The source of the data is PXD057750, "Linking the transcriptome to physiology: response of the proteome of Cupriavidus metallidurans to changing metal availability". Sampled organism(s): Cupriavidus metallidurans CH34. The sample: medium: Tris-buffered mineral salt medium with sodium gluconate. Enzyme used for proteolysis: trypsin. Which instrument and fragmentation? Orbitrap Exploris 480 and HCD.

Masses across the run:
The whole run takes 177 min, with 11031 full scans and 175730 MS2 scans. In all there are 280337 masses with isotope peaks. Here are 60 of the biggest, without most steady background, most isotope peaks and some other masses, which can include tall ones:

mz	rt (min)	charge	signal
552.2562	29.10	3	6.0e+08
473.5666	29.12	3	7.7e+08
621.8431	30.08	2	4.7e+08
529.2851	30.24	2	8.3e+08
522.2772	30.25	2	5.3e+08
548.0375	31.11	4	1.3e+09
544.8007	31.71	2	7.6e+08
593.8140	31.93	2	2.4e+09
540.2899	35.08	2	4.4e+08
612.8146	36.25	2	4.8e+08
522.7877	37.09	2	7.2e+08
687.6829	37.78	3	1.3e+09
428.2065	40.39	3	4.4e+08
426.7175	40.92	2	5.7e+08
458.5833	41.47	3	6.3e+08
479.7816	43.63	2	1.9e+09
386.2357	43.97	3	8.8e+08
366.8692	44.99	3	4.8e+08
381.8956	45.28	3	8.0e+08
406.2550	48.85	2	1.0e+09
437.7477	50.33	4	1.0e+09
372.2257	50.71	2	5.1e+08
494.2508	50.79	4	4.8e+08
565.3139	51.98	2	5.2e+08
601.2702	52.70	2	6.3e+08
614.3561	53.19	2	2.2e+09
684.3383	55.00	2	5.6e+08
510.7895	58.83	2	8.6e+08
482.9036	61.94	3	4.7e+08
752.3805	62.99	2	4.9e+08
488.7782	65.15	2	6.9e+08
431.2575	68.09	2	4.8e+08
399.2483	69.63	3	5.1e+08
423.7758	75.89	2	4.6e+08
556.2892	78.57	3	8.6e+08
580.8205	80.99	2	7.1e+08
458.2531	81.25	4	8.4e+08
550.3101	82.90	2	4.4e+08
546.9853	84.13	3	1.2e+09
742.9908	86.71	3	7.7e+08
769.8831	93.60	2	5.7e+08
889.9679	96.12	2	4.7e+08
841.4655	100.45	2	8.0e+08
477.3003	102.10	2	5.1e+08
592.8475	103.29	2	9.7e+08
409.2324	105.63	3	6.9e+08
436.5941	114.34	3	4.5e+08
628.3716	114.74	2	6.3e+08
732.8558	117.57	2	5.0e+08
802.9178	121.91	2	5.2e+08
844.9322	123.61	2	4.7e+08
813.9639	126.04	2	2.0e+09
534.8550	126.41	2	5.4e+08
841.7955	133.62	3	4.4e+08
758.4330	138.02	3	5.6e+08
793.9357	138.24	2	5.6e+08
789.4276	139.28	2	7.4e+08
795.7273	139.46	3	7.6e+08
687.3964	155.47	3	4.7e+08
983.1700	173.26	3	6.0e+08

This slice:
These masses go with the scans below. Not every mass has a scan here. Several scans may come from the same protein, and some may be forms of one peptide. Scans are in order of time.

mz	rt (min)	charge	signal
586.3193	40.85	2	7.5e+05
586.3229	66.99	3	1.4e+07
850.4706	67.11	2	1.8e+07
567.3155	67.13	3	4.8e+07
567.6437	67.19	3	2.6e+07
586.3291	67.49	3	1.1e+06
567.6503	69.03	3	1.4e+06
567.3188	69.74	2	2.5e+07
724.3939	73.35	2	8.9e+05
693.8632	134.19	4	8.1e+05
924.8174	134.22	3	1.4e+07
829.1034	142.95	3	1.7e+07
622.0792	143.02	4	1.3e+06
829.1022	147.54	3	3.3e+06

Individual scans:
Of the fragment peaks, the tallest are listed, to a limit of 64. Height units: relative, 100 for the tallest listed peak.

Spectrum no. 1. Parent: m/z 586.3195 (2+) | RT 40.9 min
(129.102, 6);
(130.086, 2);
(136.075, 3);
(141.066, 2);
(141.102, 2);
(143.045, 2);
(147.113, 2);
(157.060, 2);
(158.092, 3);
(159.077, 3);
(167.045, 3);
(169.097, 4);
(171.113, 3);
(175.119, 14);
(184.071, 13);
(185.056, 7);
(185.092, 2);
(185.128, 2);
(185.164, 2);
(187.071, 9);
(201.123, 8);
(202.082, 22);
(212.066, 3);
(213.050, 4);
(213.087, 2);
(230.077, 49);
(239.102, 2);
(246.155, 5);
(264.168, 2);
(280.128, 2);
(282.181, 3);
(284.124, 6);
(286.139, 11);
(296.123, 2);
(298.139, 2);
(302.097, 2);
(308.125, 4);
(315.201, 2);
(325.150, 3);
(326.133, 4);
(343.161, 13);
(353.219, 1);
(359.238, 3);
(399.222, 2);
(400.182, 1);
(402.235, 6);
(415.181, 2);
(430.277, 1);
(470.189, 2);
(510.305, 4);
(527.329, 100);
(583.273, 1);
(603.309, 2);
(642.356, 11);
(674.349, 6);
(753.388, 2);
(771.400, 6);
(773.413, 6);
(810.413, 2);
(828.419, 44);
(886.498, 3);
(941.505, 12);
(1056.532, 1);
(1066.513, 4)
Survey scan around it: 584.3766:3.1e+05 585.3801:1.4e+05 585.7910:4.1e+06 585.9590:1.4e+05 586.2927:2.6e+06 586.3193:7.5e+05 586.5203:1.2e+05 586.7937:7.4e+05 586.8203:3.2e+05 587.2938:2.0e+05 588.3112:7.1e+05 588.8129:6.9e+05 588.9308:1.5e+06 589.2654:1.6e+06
Leading candidate: DAVLVASNPASK (90%)
Fragment assignments:
y1	147.113
y4	402.235
y6	603.309
y7	674.349
y8	773.413
y9	886.498
b2	187.071
b3	286.139
b4	399.222
y1-H2O	129.102
y1-NH3	130.086
a2	159.077

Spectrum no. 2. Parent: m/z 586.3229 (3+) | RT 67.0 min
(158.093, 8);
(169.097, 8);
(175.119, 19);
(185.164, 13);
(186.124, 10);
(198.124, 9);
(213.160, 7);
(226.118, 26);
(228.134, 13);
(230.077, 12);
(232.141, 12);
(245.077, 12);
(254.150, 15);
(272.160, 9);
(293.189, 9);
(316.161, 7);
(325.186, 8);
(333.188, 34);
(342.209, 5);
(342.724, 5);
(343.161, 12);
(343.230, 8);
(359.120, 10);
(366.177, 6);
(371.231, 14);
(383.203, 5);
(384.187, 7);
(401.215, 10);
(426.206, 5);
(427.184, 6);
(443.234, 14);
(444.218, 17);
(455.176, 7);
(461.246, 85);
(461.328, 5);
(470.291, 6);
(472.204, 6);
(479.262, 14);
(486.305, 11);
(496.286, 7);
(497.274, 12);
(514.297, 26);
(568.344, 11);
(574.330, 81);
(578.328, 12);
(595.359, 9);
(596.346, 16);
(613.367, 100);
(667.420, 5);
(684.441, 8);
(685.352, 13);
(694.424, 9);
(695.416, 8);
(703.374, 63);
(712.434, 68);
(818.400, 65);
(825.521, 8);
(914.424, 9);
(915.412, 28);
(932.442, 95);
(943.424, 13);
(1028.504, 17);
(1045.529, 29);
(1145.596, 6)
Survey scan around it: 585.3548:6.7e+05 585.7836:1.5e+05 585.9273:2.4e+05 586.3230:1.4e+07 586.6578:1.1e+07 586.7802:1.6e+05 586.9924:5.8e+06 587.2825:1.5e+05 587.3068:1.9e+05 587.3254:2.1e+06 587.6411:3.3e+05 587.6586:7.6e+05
Leading candidate: [+57.0215]-GKGTLVVLNDEIQTGR (40%) / GK[+57.0215]GTLVVLNDEIQTGR (30%) / something unlisted (30%)
Fragment assignments (best match):
y1	175.119
y2	232.141
y3	333.188
y4	461.246
y5	574.330
y6	703.374
y7	818.400
y8	932.442
y9	1045.529
b4	401.215
b5	514.297
b6	613.367
b7	712.434
b8	825.521
y1-NH3	158.093
y3-NH3	316.161
y4-H2O	443.234
y4-NH3	444.218
y8-H2O	914.424
y8-NH3	915.412
y9-NH3	1028.504
b2-NH3	226.118
b4-H2O	383.203
b4-NH3	384.187
b5-H2O	496.286
b5-NH3	497.274
b6-H2O	595.359
b6-NH3	596.346
b7-H2O	694.424
a5	486.305
a7	684.441
internal LV-CO	185.164
internal KG	186.124
internal LV	213.160
internal LN	228.134
internal ND	230.077
internal DE	245.077
internal GTL-H2O	254.150
internal GTL	272.160
internal LND	343.161
internal NDE	359.120
internal GTLV	371.231
internal LNDE	472.204

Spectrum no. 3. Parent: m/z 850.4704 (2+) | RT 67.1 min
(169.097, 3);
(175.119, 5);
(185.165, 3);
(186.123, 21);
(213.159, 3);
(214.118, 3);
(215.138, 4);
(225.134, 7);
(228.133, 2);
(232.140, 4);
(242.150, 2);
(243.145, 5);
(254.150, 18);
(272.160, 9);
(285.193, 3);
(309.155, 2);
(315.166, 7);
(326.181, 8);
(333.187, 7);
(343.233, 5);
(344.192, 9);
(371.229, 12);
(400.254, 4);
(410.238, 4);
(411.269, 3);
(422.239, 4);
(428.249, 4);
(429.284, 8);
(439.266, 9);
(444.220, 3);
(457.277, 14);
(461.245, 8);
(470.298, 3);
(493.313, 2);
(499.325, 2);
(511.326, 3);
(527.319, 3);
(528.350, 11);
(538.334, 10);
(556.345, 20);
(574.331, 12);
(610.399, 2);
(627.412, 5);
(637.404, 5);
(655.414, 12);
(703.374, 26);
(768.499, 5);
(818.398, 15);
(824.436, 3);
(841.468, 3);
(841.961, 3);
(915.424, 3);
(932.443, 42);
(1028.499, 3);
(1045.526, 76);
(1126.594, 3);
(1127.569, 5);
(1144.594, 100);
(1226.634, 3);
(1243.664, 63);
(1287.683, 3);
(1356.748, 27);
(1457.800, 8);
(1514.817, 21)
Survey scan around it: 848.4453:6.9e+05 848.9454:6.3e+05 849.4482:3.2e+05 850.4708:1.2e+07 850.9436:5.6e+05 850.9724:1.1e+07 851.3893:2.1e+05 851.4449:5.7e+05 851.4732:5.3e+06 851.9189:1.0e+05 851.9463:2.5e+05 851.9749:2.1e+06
Leading candidate: GKGTLVVLNDEIQTGR (99%)
Fragment assignments:
y1	175.119
y2	232.140
y3	333.187
y4	461.245
y5	574.331
y6	703.374
y7	818.398
y8	932.443
y9	1045.526
y10	1144.594
y11	1243.664
y12	1356.748
y13	1457.800
y14	1514.817
b2	186.123
b3	243.145
b4	344.192
b5	457.277
b6	556.345
b7	655.414
b8	768.499
y4-NH3	444.220
y8-NH3	915.424
y9-NH3	1028.499
y10-NH3	1127.569
y11-NH3	1226.634
b2-NH3	169.097
b3-H2O	225.134
b4-H2O	326.181
b5-H2O	439.266
b6-H2O	538.334
b7-H2O	637.404
a5	429.284
a6	528.350
parent-H2O^2	841.468
parent-NH3^2	841.961
internal LV-CO	185.165
internal LV	213.159
internal TL	215.138
internal LN	228.133
internal IQ	242.150
internal GTL-H2O	254.150
internal GTL	272.160
internal GTLV	371.229
internal KGTL	400.254

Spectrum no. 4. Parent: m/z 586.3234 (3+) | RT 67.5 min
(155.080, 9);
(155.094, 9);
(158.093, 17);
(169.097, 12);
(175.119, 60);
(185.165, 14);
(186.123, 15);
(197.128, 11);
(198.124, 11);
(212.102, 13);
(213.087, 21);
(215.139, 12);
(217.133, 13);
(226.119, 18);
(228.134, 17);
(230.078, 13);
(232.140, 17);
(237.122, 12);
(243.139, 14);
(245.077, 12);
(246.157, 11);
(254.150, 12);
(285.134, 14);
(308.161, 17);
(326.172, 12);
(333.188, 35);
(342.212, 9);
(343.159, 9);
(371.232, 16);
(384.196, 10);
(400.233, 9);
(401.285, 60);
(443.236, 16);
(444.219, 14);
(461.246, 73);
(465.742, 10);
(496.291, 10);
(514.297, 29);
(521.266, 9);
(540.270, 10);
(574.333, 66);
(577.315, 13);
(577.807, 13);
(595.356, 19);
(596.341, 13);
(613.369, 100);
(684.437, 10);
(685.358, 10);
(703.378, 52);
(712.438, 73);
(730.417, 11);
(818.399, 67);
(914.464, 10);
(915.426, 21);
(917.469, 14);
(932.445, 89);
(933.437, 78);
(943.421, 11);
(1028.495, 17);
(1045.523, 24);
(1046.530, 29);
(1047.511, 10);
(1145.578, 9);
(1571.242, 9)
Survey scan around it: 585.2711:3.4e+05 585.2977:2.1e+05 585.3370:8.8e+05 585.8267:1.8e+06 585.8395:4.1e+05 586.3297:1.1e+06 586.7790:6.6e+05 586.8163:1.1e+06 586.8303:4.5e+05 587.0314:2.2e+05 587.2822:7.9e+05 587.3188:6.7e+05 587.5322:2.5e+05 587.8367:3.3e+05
Leading candidate: GK[+57.0215]GTLVVLNDEIQTGR (40%) / [+57.0215]-GKGTLVVLNDEIQTGR (30%) / something unlisted (30%)
Fragment assignments (best match):
y1	175.119
y2	232.140
y3	333.188
y4	461.246
y5	574.333
y6	703.378
y7	818.399
y8	932.445
y9	1045.523
b5	514.297
b6	613.369
b7	712.438
y1-NH3	158.093
y4-H2O	443.236
y4-NH3	444.219
y6-H2O	685.358
y8-NH3	915.426
y9-NH3	1028.495
b2-NH3	226.119
b5-H2O	496.291
b6-H2O	595.356
b6-NH3	596.341
a7	684.437
internal TL-H2O	197.128
internal TL	215.139
internal LN	228.134
internal ND	230.078
internal DE	245.077
internal LND	343.159
internal GTLV	371.232
y9 M+1	1046.530

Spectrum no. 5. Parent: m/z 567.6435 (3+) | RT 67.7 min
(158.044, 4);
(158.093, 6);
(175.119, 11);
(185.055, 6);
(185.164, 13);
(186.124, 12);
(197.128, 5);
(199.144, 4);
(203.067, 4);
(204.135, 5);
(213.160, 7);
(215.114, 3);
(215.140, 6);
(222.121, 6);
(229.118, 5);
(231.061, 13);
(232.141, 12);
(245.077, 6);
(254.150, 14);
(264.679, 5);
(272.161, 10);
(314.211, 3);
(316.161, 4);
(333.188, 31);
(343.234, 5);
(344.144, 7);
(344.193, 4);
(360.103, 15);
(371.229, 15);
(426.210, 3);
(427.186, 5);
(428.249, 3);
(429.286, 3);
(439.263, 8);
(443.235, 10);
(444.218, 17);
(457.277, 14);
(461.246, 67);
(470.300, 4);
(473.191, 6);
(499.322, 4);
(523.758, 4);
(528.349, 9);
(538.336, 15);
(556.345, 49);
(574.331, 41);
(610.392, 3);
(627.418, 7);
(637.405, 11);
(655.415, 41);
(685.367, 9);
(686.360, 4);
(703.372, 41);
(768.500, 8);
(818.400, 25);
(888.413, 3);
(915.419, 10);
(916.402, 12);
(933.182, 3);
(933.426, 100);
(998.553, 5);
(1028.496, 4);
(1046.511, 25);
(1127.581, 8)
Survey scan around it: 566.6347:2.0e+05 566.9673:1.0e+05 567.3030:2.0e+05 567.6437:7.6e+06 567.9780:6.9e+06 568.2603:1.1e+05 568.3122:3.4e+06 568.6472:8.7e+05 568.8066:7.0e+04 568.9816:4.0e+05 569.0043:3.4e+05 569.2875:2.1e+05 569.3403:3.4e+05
Relative to scan 3, the neutral mass is about 0.98 Da heavier. The peaks in common include that scan's b8, y1, y2, y3, y4, y5, y6 and y7. Shifted by that mass: scan 3's y8 to 933.426, y9 to 1046.511.
Leading candidate: GKGTLVVLN[+0.9840]DEIQTGR (99%)
Fragment assignments:
y1	175.119
y2	232.141
y3	333.188
y4	461.246
y5	574.331
y6	703.372
y7	818.400
y8	933.426
y9	1046.511
y9^2	523.758
b2	186.124
b4	344.193
b5	457.277
b6	556.345
b7	655.415
b8	768.500
b10	998.553
y1-NH3	158.093
y2-NH3	215.114
y3-NH3	316.161
y4-H2O	443.235
y4-NH3	444.218
y4-H2O^2	222.121
y6-H2O	685.367
y8-H2O	915.419
y8-NH3	916.402
y9-H2O	1028.496
b5-H2O	439.263
b6-H2O	538.336
b7-H2O	637.405
a6	528.349
a7	627.418
internal LV-CO	185.164
internal TL-H2O	197.128
internal VV	199.144
internal N[+0.9840]D-CO	203.067
internal LV	213.160
internal TL	215.140
internal LN[+0.9840]	229.118
internal N[+0.9840]D	231.061
internal DE	245.077
internal GTL-H2O	254.150
internal GTL	272.161
internal LN[+0.9840]D	344.144
internal N[+0.9840]DE	360.103
internal GTLV	371.229
internal LN[+0.9840]DE	473.191

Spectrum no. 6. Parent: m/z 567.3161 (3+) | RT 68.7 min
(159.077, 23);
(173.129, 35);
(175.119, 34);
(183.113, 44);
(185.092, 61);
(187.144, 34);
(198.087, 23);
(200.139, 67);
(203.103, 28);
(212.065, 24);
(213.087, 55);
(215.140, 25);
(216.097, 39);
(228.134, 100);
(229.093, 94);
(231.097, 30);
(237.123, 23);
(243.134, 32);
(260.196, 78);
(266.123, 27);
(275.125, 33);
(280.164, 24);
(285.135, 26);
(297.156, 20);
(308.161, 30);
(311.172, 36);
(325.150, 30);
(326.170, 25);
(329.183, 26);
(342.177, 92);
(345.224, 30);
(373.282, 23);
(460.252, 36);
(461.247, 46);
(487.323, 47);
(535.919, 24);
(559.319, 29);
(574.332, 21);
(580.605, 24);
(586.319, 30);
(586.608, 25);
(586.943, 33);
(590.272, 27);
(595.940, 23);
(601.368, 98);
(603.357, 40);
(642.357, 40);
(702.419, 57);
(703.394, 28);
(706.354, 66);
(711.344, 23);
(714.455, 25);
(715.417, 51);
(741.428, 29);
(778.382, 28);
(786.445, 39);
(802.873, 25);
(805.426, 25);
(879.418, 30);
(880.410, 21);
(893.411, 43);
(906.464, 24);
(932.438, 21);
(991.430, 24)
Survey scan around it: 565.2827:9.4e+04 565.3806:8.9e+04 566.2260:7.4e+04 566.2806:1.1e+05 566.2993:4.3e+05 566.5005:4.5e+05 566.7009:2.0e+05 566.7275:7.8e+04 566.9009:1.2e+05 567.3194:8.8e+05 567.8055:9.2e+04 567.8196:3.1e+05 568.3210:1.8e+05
The same neutral mass as scan 3, in a different charge state, but 2 min later. The peaks in common include that scan's y1, y4, y5 and y8.
Leading candidate: GKGTLVVLNDEIQTGR (90%)
Fragment assignments:
y1	175.119
y4	461.247
y5	574.332
y8	932.438
Likely co-fragmented peptide: ETLEFHHDKHHQTYVTNLNNLIK, charge 5, m/z 567.09; its peaks: b2 231.097, y2 260.196, y3 373.282, y4 487.323, y5 601.368, y6 714.455

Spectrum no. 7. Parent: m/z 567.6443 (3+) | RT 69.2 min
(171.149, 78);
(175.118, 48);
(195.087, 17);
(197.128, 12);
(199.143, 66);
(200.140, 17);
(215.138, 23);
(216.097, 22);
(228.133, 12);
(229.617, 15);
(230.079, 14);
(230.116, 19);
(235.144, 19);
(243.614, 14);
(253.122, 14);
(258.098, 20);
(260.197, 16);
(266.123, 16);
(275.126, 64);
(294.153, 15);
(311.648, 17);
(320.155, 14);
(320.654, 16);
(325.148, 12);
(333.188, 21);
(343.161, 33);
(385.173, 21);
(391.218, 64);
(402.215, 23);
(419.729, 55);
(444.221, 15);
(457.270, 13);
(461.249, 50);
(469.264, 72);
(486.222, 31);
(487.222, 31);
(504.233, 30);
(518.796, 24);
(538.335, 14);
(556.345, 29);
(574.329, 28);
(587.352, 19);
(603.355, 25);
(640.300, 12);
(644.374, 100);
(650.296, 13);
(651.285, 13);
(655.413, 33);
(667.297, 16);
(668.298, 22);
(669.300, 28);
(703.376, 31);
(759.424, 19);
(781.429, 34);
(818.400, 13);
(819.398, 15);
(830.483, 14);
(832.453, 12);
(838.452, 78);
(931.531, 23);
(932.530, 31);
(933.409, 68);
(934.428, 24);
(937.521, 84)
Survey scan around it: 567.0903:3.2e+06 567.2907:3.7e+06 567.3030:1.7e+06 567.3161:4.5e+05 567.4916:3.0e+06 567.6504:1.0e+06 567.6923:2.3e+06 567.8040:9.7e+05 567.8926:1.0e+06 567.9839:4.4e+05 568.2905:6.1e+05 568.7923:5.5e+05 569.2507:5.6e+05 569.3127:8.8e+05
The same precursor as scan 5, but 2 min later. Recurring here: that scan's b6, b7, y1, y3, y4, y5, y6 and y7.
Leading candidate: GKGTLVVLN[+0.9840]DEIQTGR (90%)
Fragment assignments:
y1	175.118
y3	333.188
y4	461.249
y5	574.329
y6	703.376
y7	818.400
b5	457.270
b6	556.345
b7	655.413
y4-NH3	444.221
b6-H2O	538.335

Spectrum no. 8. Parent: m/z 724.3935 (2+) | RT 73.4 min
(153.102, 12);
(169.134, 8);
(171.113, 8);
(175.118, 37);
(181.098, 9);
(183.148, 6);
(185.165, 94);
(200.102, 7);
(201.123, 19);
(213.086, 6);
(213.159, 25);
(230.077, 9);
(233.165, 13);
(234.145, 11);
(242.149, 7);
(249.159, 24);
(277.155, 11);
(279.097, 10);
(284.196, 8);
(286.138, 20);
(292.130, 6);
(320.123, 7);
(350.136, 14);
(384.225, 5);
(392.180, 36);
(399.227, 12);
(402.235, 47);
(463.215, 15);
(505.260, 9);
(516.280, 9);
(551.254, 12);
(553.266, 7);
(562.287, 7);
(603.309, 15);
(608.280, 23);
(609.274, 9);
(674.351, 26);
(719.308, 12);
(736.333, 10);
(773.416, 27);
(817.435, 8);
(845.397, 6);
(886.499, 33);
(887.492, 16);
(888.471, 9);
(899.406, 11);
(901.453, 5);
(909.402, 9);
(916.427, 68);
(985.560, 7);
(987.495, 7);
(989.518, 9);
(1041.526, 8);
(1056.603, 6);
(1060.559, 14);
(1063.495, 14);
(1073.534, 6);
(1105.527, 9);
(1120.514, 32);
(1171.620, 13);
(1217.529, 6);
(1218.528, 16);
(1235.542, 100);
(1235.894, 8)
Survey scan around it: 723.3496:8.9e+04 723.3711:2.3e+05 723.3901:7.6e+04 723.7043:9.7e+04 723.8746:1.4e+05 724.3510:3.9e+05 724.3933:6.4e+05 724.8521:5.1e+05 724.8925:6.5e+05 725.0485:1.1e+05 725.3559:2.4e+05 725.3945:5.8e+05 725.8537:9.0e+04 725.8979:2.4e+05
Against scan 1, this peptide measures about 276.15 Da heavier. Recurring here: that scan's y4, y6, y7, y8 and y9. Moved by the same mass: that scan's b2 to 463.215 (b4 here), b3 to 562.287 (b5 here).
Leading candidate: LYDAVLVASNPASK (99%)
Fragment assignments:
y2	234.145
y4	402.235
y5	516.280
y6	603.309
y7	674.351
y8	773.416
y9	886.499
y10	985.560
y11	1056.603
b2	277.155
b3	392.180
b4	463.215
b5	562.287
y4-H2O	384.225
a2	249.159
internal AVL	284.196
internal DAV	286.138
internal YDA	350.136
internal DAVL	399.227

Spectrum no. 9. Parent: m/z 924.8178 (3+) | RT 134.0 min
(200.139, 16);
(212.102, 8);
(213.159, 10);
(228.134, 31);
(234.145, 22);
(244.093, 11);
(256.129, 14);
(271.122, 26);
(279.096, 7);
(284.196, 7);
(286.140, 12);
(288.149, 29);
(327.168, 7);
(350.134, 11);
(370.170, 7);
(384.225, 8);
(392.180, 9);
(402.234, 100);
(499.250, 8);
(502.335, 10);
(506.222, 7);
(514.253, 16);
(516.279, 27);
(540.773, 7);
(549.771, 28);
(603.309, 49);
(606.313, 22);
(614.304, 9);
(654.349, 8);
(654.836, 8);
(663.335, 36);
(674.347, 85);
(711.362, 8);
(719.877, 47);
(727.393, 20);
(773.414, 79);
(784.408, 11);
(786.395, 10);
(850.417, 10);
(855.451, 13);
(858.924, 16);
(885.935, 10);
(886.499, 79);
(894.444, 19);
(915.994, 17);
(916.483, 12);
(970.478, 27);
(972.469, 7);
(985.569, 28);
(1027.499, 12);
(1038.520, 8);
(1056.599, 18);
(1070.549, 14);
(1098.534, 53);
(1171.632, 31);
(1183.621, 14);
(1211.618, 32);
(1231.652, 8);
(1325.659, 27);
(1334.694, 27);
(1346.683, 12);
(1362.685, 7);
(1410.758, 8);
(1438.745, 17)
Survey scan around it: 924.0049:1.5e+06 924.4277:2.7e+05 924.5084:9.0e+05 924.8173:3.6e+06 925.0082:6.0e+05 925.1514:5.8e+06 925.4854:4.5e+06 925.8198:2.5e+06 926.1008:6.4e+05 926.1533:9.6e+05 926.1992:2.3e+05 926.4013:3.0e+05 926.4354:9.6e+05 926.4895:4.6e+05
Against scan 8, the neutral mass is about 1324.66 Da heavier. Shared peaks include scan 8's y4, y5, y6, y7, y8, y9, y10 and y11.
Leading candidate: MRPGTALGADGALNLYDAVLVASNPASK (99%)
Fragment assignments:
y2	234.145
y4	402.234
y5	516.279
y6	603.309
y7	674.347
y8	773.414
y9	886.499
y10	985.569
y11	1056.599
y12	1171.632
y13	1334.694
b2	288.149
b6	614.304
b7	727.393
b8	784.408
b9	855.451
b10	970.478
b11	1027.499
b11^2	514.253
b12	1098.534
b12^2	549.771
b13	1211.618
b13^2	606.313
b14	1325.659
b14^2	663.335
b15	1438.745
b15^2	719.877
b17^2	858.924
b18^2	894.444
y4-H2O	384.225
y5-NH3	499.250
b2-NH3	271.122
b15-NH3^2	711.362
b18-NH3^2	885.935
a13	1183.621
a15	1410.758
internal LN-CO	200.139
internal NP	212.102
internal VL	213.159
internal LN	228.134
internal GAD	244.093
internal PGT	256.129
internal YD	279.096
internal AVL	284.196
internal DAV	286.140
internal PGTA	327.168
internal YDA	350.134
internal ASNP	370.170
internal LYD	392.180
internal NLYD	506.222

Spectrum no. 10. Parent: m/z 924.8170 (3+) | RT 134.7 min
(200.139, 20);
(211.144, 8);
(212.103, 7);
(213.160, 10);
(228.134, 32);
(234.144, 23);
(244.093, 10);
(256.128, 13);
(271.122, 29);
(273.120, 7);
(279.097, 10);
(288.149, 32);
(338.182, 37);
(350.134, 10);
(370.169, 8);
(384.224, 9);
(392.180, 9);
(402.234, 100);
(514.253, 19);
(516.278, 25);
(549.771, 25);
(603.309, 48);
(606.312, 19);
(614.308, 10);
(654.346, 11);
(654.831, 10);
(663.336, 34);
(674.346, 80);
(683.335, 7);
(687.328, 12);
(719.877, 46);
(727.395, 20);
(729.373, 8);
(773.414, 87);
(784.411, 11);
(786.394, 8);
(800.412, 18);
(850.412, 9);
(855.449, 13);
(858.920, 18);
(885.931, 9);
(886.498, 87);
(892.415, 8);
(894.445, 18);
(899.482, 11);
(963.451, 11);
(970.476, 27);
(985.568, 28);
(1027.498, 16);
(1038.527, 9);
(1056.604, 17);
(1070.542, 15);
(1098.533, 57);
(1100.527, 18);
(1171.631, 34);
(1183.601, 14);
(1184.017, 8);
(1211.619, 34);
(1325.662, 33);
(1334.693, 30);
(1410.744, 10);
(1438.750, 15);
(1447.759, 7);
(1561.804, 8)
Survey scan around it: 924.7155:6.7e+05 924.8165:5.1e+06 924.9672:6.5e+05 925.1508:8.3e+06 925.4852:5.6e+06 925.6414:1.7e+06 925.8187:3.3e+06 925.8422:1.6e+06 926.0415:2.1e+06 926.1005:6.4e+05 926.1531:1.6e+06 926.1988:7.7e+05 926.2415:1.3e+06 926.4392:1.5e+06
Same precursor as scan 9. Shared peaks include that scan's y6, y7, y8, y9, y10, y11, y12 and y13.
Leading candidate: MRPGTALGADGALNLYDAVLVASNPASK (99%)
Fragment assignments:
y2	234.144
y4	402.234
y5	516.278
y6	603.309
y7	674.346
y8	773.414
y9	886.498
y10	985.568
y11	1056.604
y12	1171.631
y13	1334.693
b2	288.149
b6	614.308
b7	727.395
b8	784.411
b9	855.449
b10	970.476
b11	1027.498
b11^2	514.253
b12	1098.533
b12^2	549.771
b13	1211.619
b13^2	606.312
b14	1325.662
b14^2	663.336
b15	1438.750
b15^2	719.877
b17^2	858.920
b18^2	894.445
y4-H2O	384.224
b2-NH3	271.122
b17-NH3^2	850.412
b18-NH3^2	885.931
a12	1070.542
a15	1410.744
internal LN-CO	200.139
internal NP	212.103
internal VL	213.160
internal LN	228.134
internal GAD	244.093
internal PGT	256.128
internal ASN	273.120
internal YD	279.097
internal YDA	350.134
internal ASNP	370.169
internal LYD	392.180

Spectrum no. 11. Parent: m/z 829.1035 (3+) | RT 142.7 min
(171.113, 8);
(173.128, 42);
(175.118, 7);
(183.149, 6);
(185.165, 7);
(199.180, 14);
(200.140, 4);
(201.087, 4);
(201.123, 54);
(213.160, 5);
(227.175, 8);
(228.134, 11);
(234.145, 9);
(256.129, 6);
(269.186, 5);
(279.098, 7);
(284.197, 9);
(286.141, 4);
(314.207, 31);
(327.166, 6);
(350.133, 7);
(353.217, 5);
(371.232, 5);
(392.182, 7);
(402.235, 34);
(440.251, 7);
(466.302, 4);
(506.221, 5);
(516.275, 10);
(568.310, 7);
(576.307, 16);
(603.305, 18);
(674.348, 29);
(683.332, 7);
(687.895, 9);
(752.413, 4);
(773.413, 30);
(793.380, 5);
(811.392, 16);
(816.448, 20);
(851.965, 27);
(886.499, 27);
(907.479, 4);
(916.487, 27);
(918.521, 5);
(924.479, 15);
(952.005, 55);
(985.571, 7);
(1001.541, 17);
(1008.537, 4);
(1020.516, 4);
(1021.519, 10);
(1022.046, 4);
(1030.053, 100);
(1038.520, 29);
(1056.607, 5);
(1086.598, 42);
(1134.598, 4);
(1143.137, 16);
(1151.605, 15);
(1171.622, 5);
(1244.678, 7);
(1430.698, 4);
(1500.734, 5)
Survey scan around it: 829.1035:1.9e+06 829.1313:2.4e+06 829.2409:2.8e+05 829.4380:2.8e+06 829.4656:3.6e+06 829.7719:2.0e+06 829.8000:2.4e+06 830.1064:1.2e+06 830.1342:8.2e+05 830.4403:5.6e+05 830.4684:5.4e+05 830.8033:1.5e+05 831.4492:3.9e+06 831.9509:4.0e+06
Compared with scan 10, the neutral mass is about 287.14 Da lighter. Shared peaks include scan 10's y5, y6, y7, y8, y9, y10, y11 and y12. Shifted by that mass: that scan's b6 to 327.166 (b4 here), b7 to 440.251 (b5 here), b9 to 568.310 (b7 here), b10 to 683.332 (b8 here), b12 to 811.392 (b10 here).
Leading candidate: PGTALGADGALNLYDAVLVASNPASK (99%)
Fragment assignments:
y2	234.145
y4	402.235
y5	516.275
y6	603.305
y7	674.348
y8	773.413
y9	886.499
y10	985.571
y11	1056.607
y12	1171.622
b3	256.129
b4	327.166
b5	440.251
b7	568.310
b8	683.332
b10	811.392
b11	924.479
b12	1038.520
b13	1151.605
b16	1500.734
b10-H2O	793.380
b12-H2O	1020.516
a3	228.134
internal AVL	284.197
internal DAV	286.141
internal YDA	350.133
internal LVAS	371.232
internal LYD	392.182
internal NLYD	506.221

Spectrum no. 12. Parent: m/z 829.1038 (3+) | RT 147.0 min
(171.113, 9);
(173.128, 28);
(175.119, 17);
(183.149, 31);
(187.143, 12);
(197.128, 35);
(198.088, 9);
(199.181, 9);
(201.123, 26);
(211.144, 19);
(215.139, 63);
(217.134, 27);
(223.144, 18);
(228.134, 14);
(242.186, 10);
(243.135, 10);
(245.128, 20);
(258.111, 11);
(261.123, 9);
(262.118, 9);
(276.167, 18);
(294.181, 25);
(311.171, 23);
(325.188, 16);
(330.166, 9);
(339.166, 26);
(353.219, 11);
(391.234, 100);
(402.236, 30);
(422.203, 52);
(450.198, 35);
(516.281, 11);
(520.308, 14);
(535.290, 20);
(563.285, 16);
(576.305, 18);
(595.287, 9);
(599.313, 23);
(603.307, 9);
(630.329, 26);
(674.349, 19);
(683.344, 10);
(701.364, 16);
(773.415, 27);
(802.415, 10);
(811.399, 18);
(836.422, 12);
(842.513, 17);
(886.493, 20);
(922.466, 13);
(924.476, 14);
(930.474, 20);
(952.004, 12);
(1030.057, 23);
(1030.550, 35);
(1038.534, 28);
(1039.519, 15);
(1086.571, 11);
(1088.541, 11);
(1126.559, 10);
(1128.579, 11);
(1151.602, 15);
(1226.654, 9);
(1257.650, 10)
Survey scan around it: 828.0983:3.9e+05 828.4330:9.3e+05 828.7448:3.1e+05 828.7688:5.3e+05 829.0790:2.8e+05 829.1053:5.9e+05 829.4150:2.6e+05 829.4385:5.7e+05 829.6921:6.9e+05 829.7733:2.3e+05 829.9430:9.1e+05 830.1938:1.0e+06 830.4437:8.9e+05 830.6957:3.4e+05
The same precursor as scan 11, but 4 min later. Shared peaks include that scan's b12, b13, y4, y5, y6, y7, y8 and y9.
Leading candidate: PGTALGADGALNLYDAVLVASNPASK (90%)
Fragment assignments:
y4	402.236
y5	516.281
y6	603.307
y7	674.349
y8	773.415
y9	886.493
b8	683.344
b10	811.399
b11	924.476
b12	1038.534
b13	1151.602
a3	228.134

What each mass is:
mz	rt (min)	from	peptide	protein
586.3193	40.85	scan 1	DAVLVASNPASK	ansB
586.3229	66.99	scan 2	[+57.0215]-GKGTLVVLNDEIQTGR (only a guess)	ansB, if the peptide is right
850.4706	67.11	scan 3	GKGTLVVLNDEIQTGR	ansB
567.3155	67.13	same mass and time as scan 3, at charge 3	GKGTLVVLNDEIQTGR	ansB
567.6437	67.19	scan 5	GKGTLVVLN[+0.9840]DEIQTGR	ansB
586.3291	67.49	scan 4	GK[+57.0215]GTLVVLNDEIQTGR (only a guess)	ansB, if the peptide is right
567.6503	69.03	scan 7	GKGTLVVLN[+0.9840]DEIQTGR	ansB
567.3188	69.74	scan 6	GKGTLVVLNDEIQTGR	ansB
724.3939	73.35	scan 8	LYDAVLVASNPASK	ansB
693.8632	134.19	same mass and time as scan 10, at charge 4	MRPGTALGADGALNLYDAVLVASNPASK	ansB
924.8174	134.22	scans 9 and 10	MRPGTALGADGALNLYDAVLVASNPASK	ansB
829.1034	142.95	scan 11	PGTALGADGALNLYDAVLVASNPASK	ansB
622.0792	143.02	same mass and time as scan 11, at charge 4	PGTALGADGALNLYDAVLVASNPASK	ansB
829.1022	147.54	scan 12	PGTALGADGALNLYDAVLVASNPASK	ansB

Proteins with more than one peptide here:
- Scans 1, 3, 5, 6, 7, 8, 9, 10, 11 and 12: 5 peptides of Periplasmic L-asparaginase II (ansB, Q1LN10). These scans cover residues 165-208 of its 375 residues. Scans 2 and 4 may belong here too.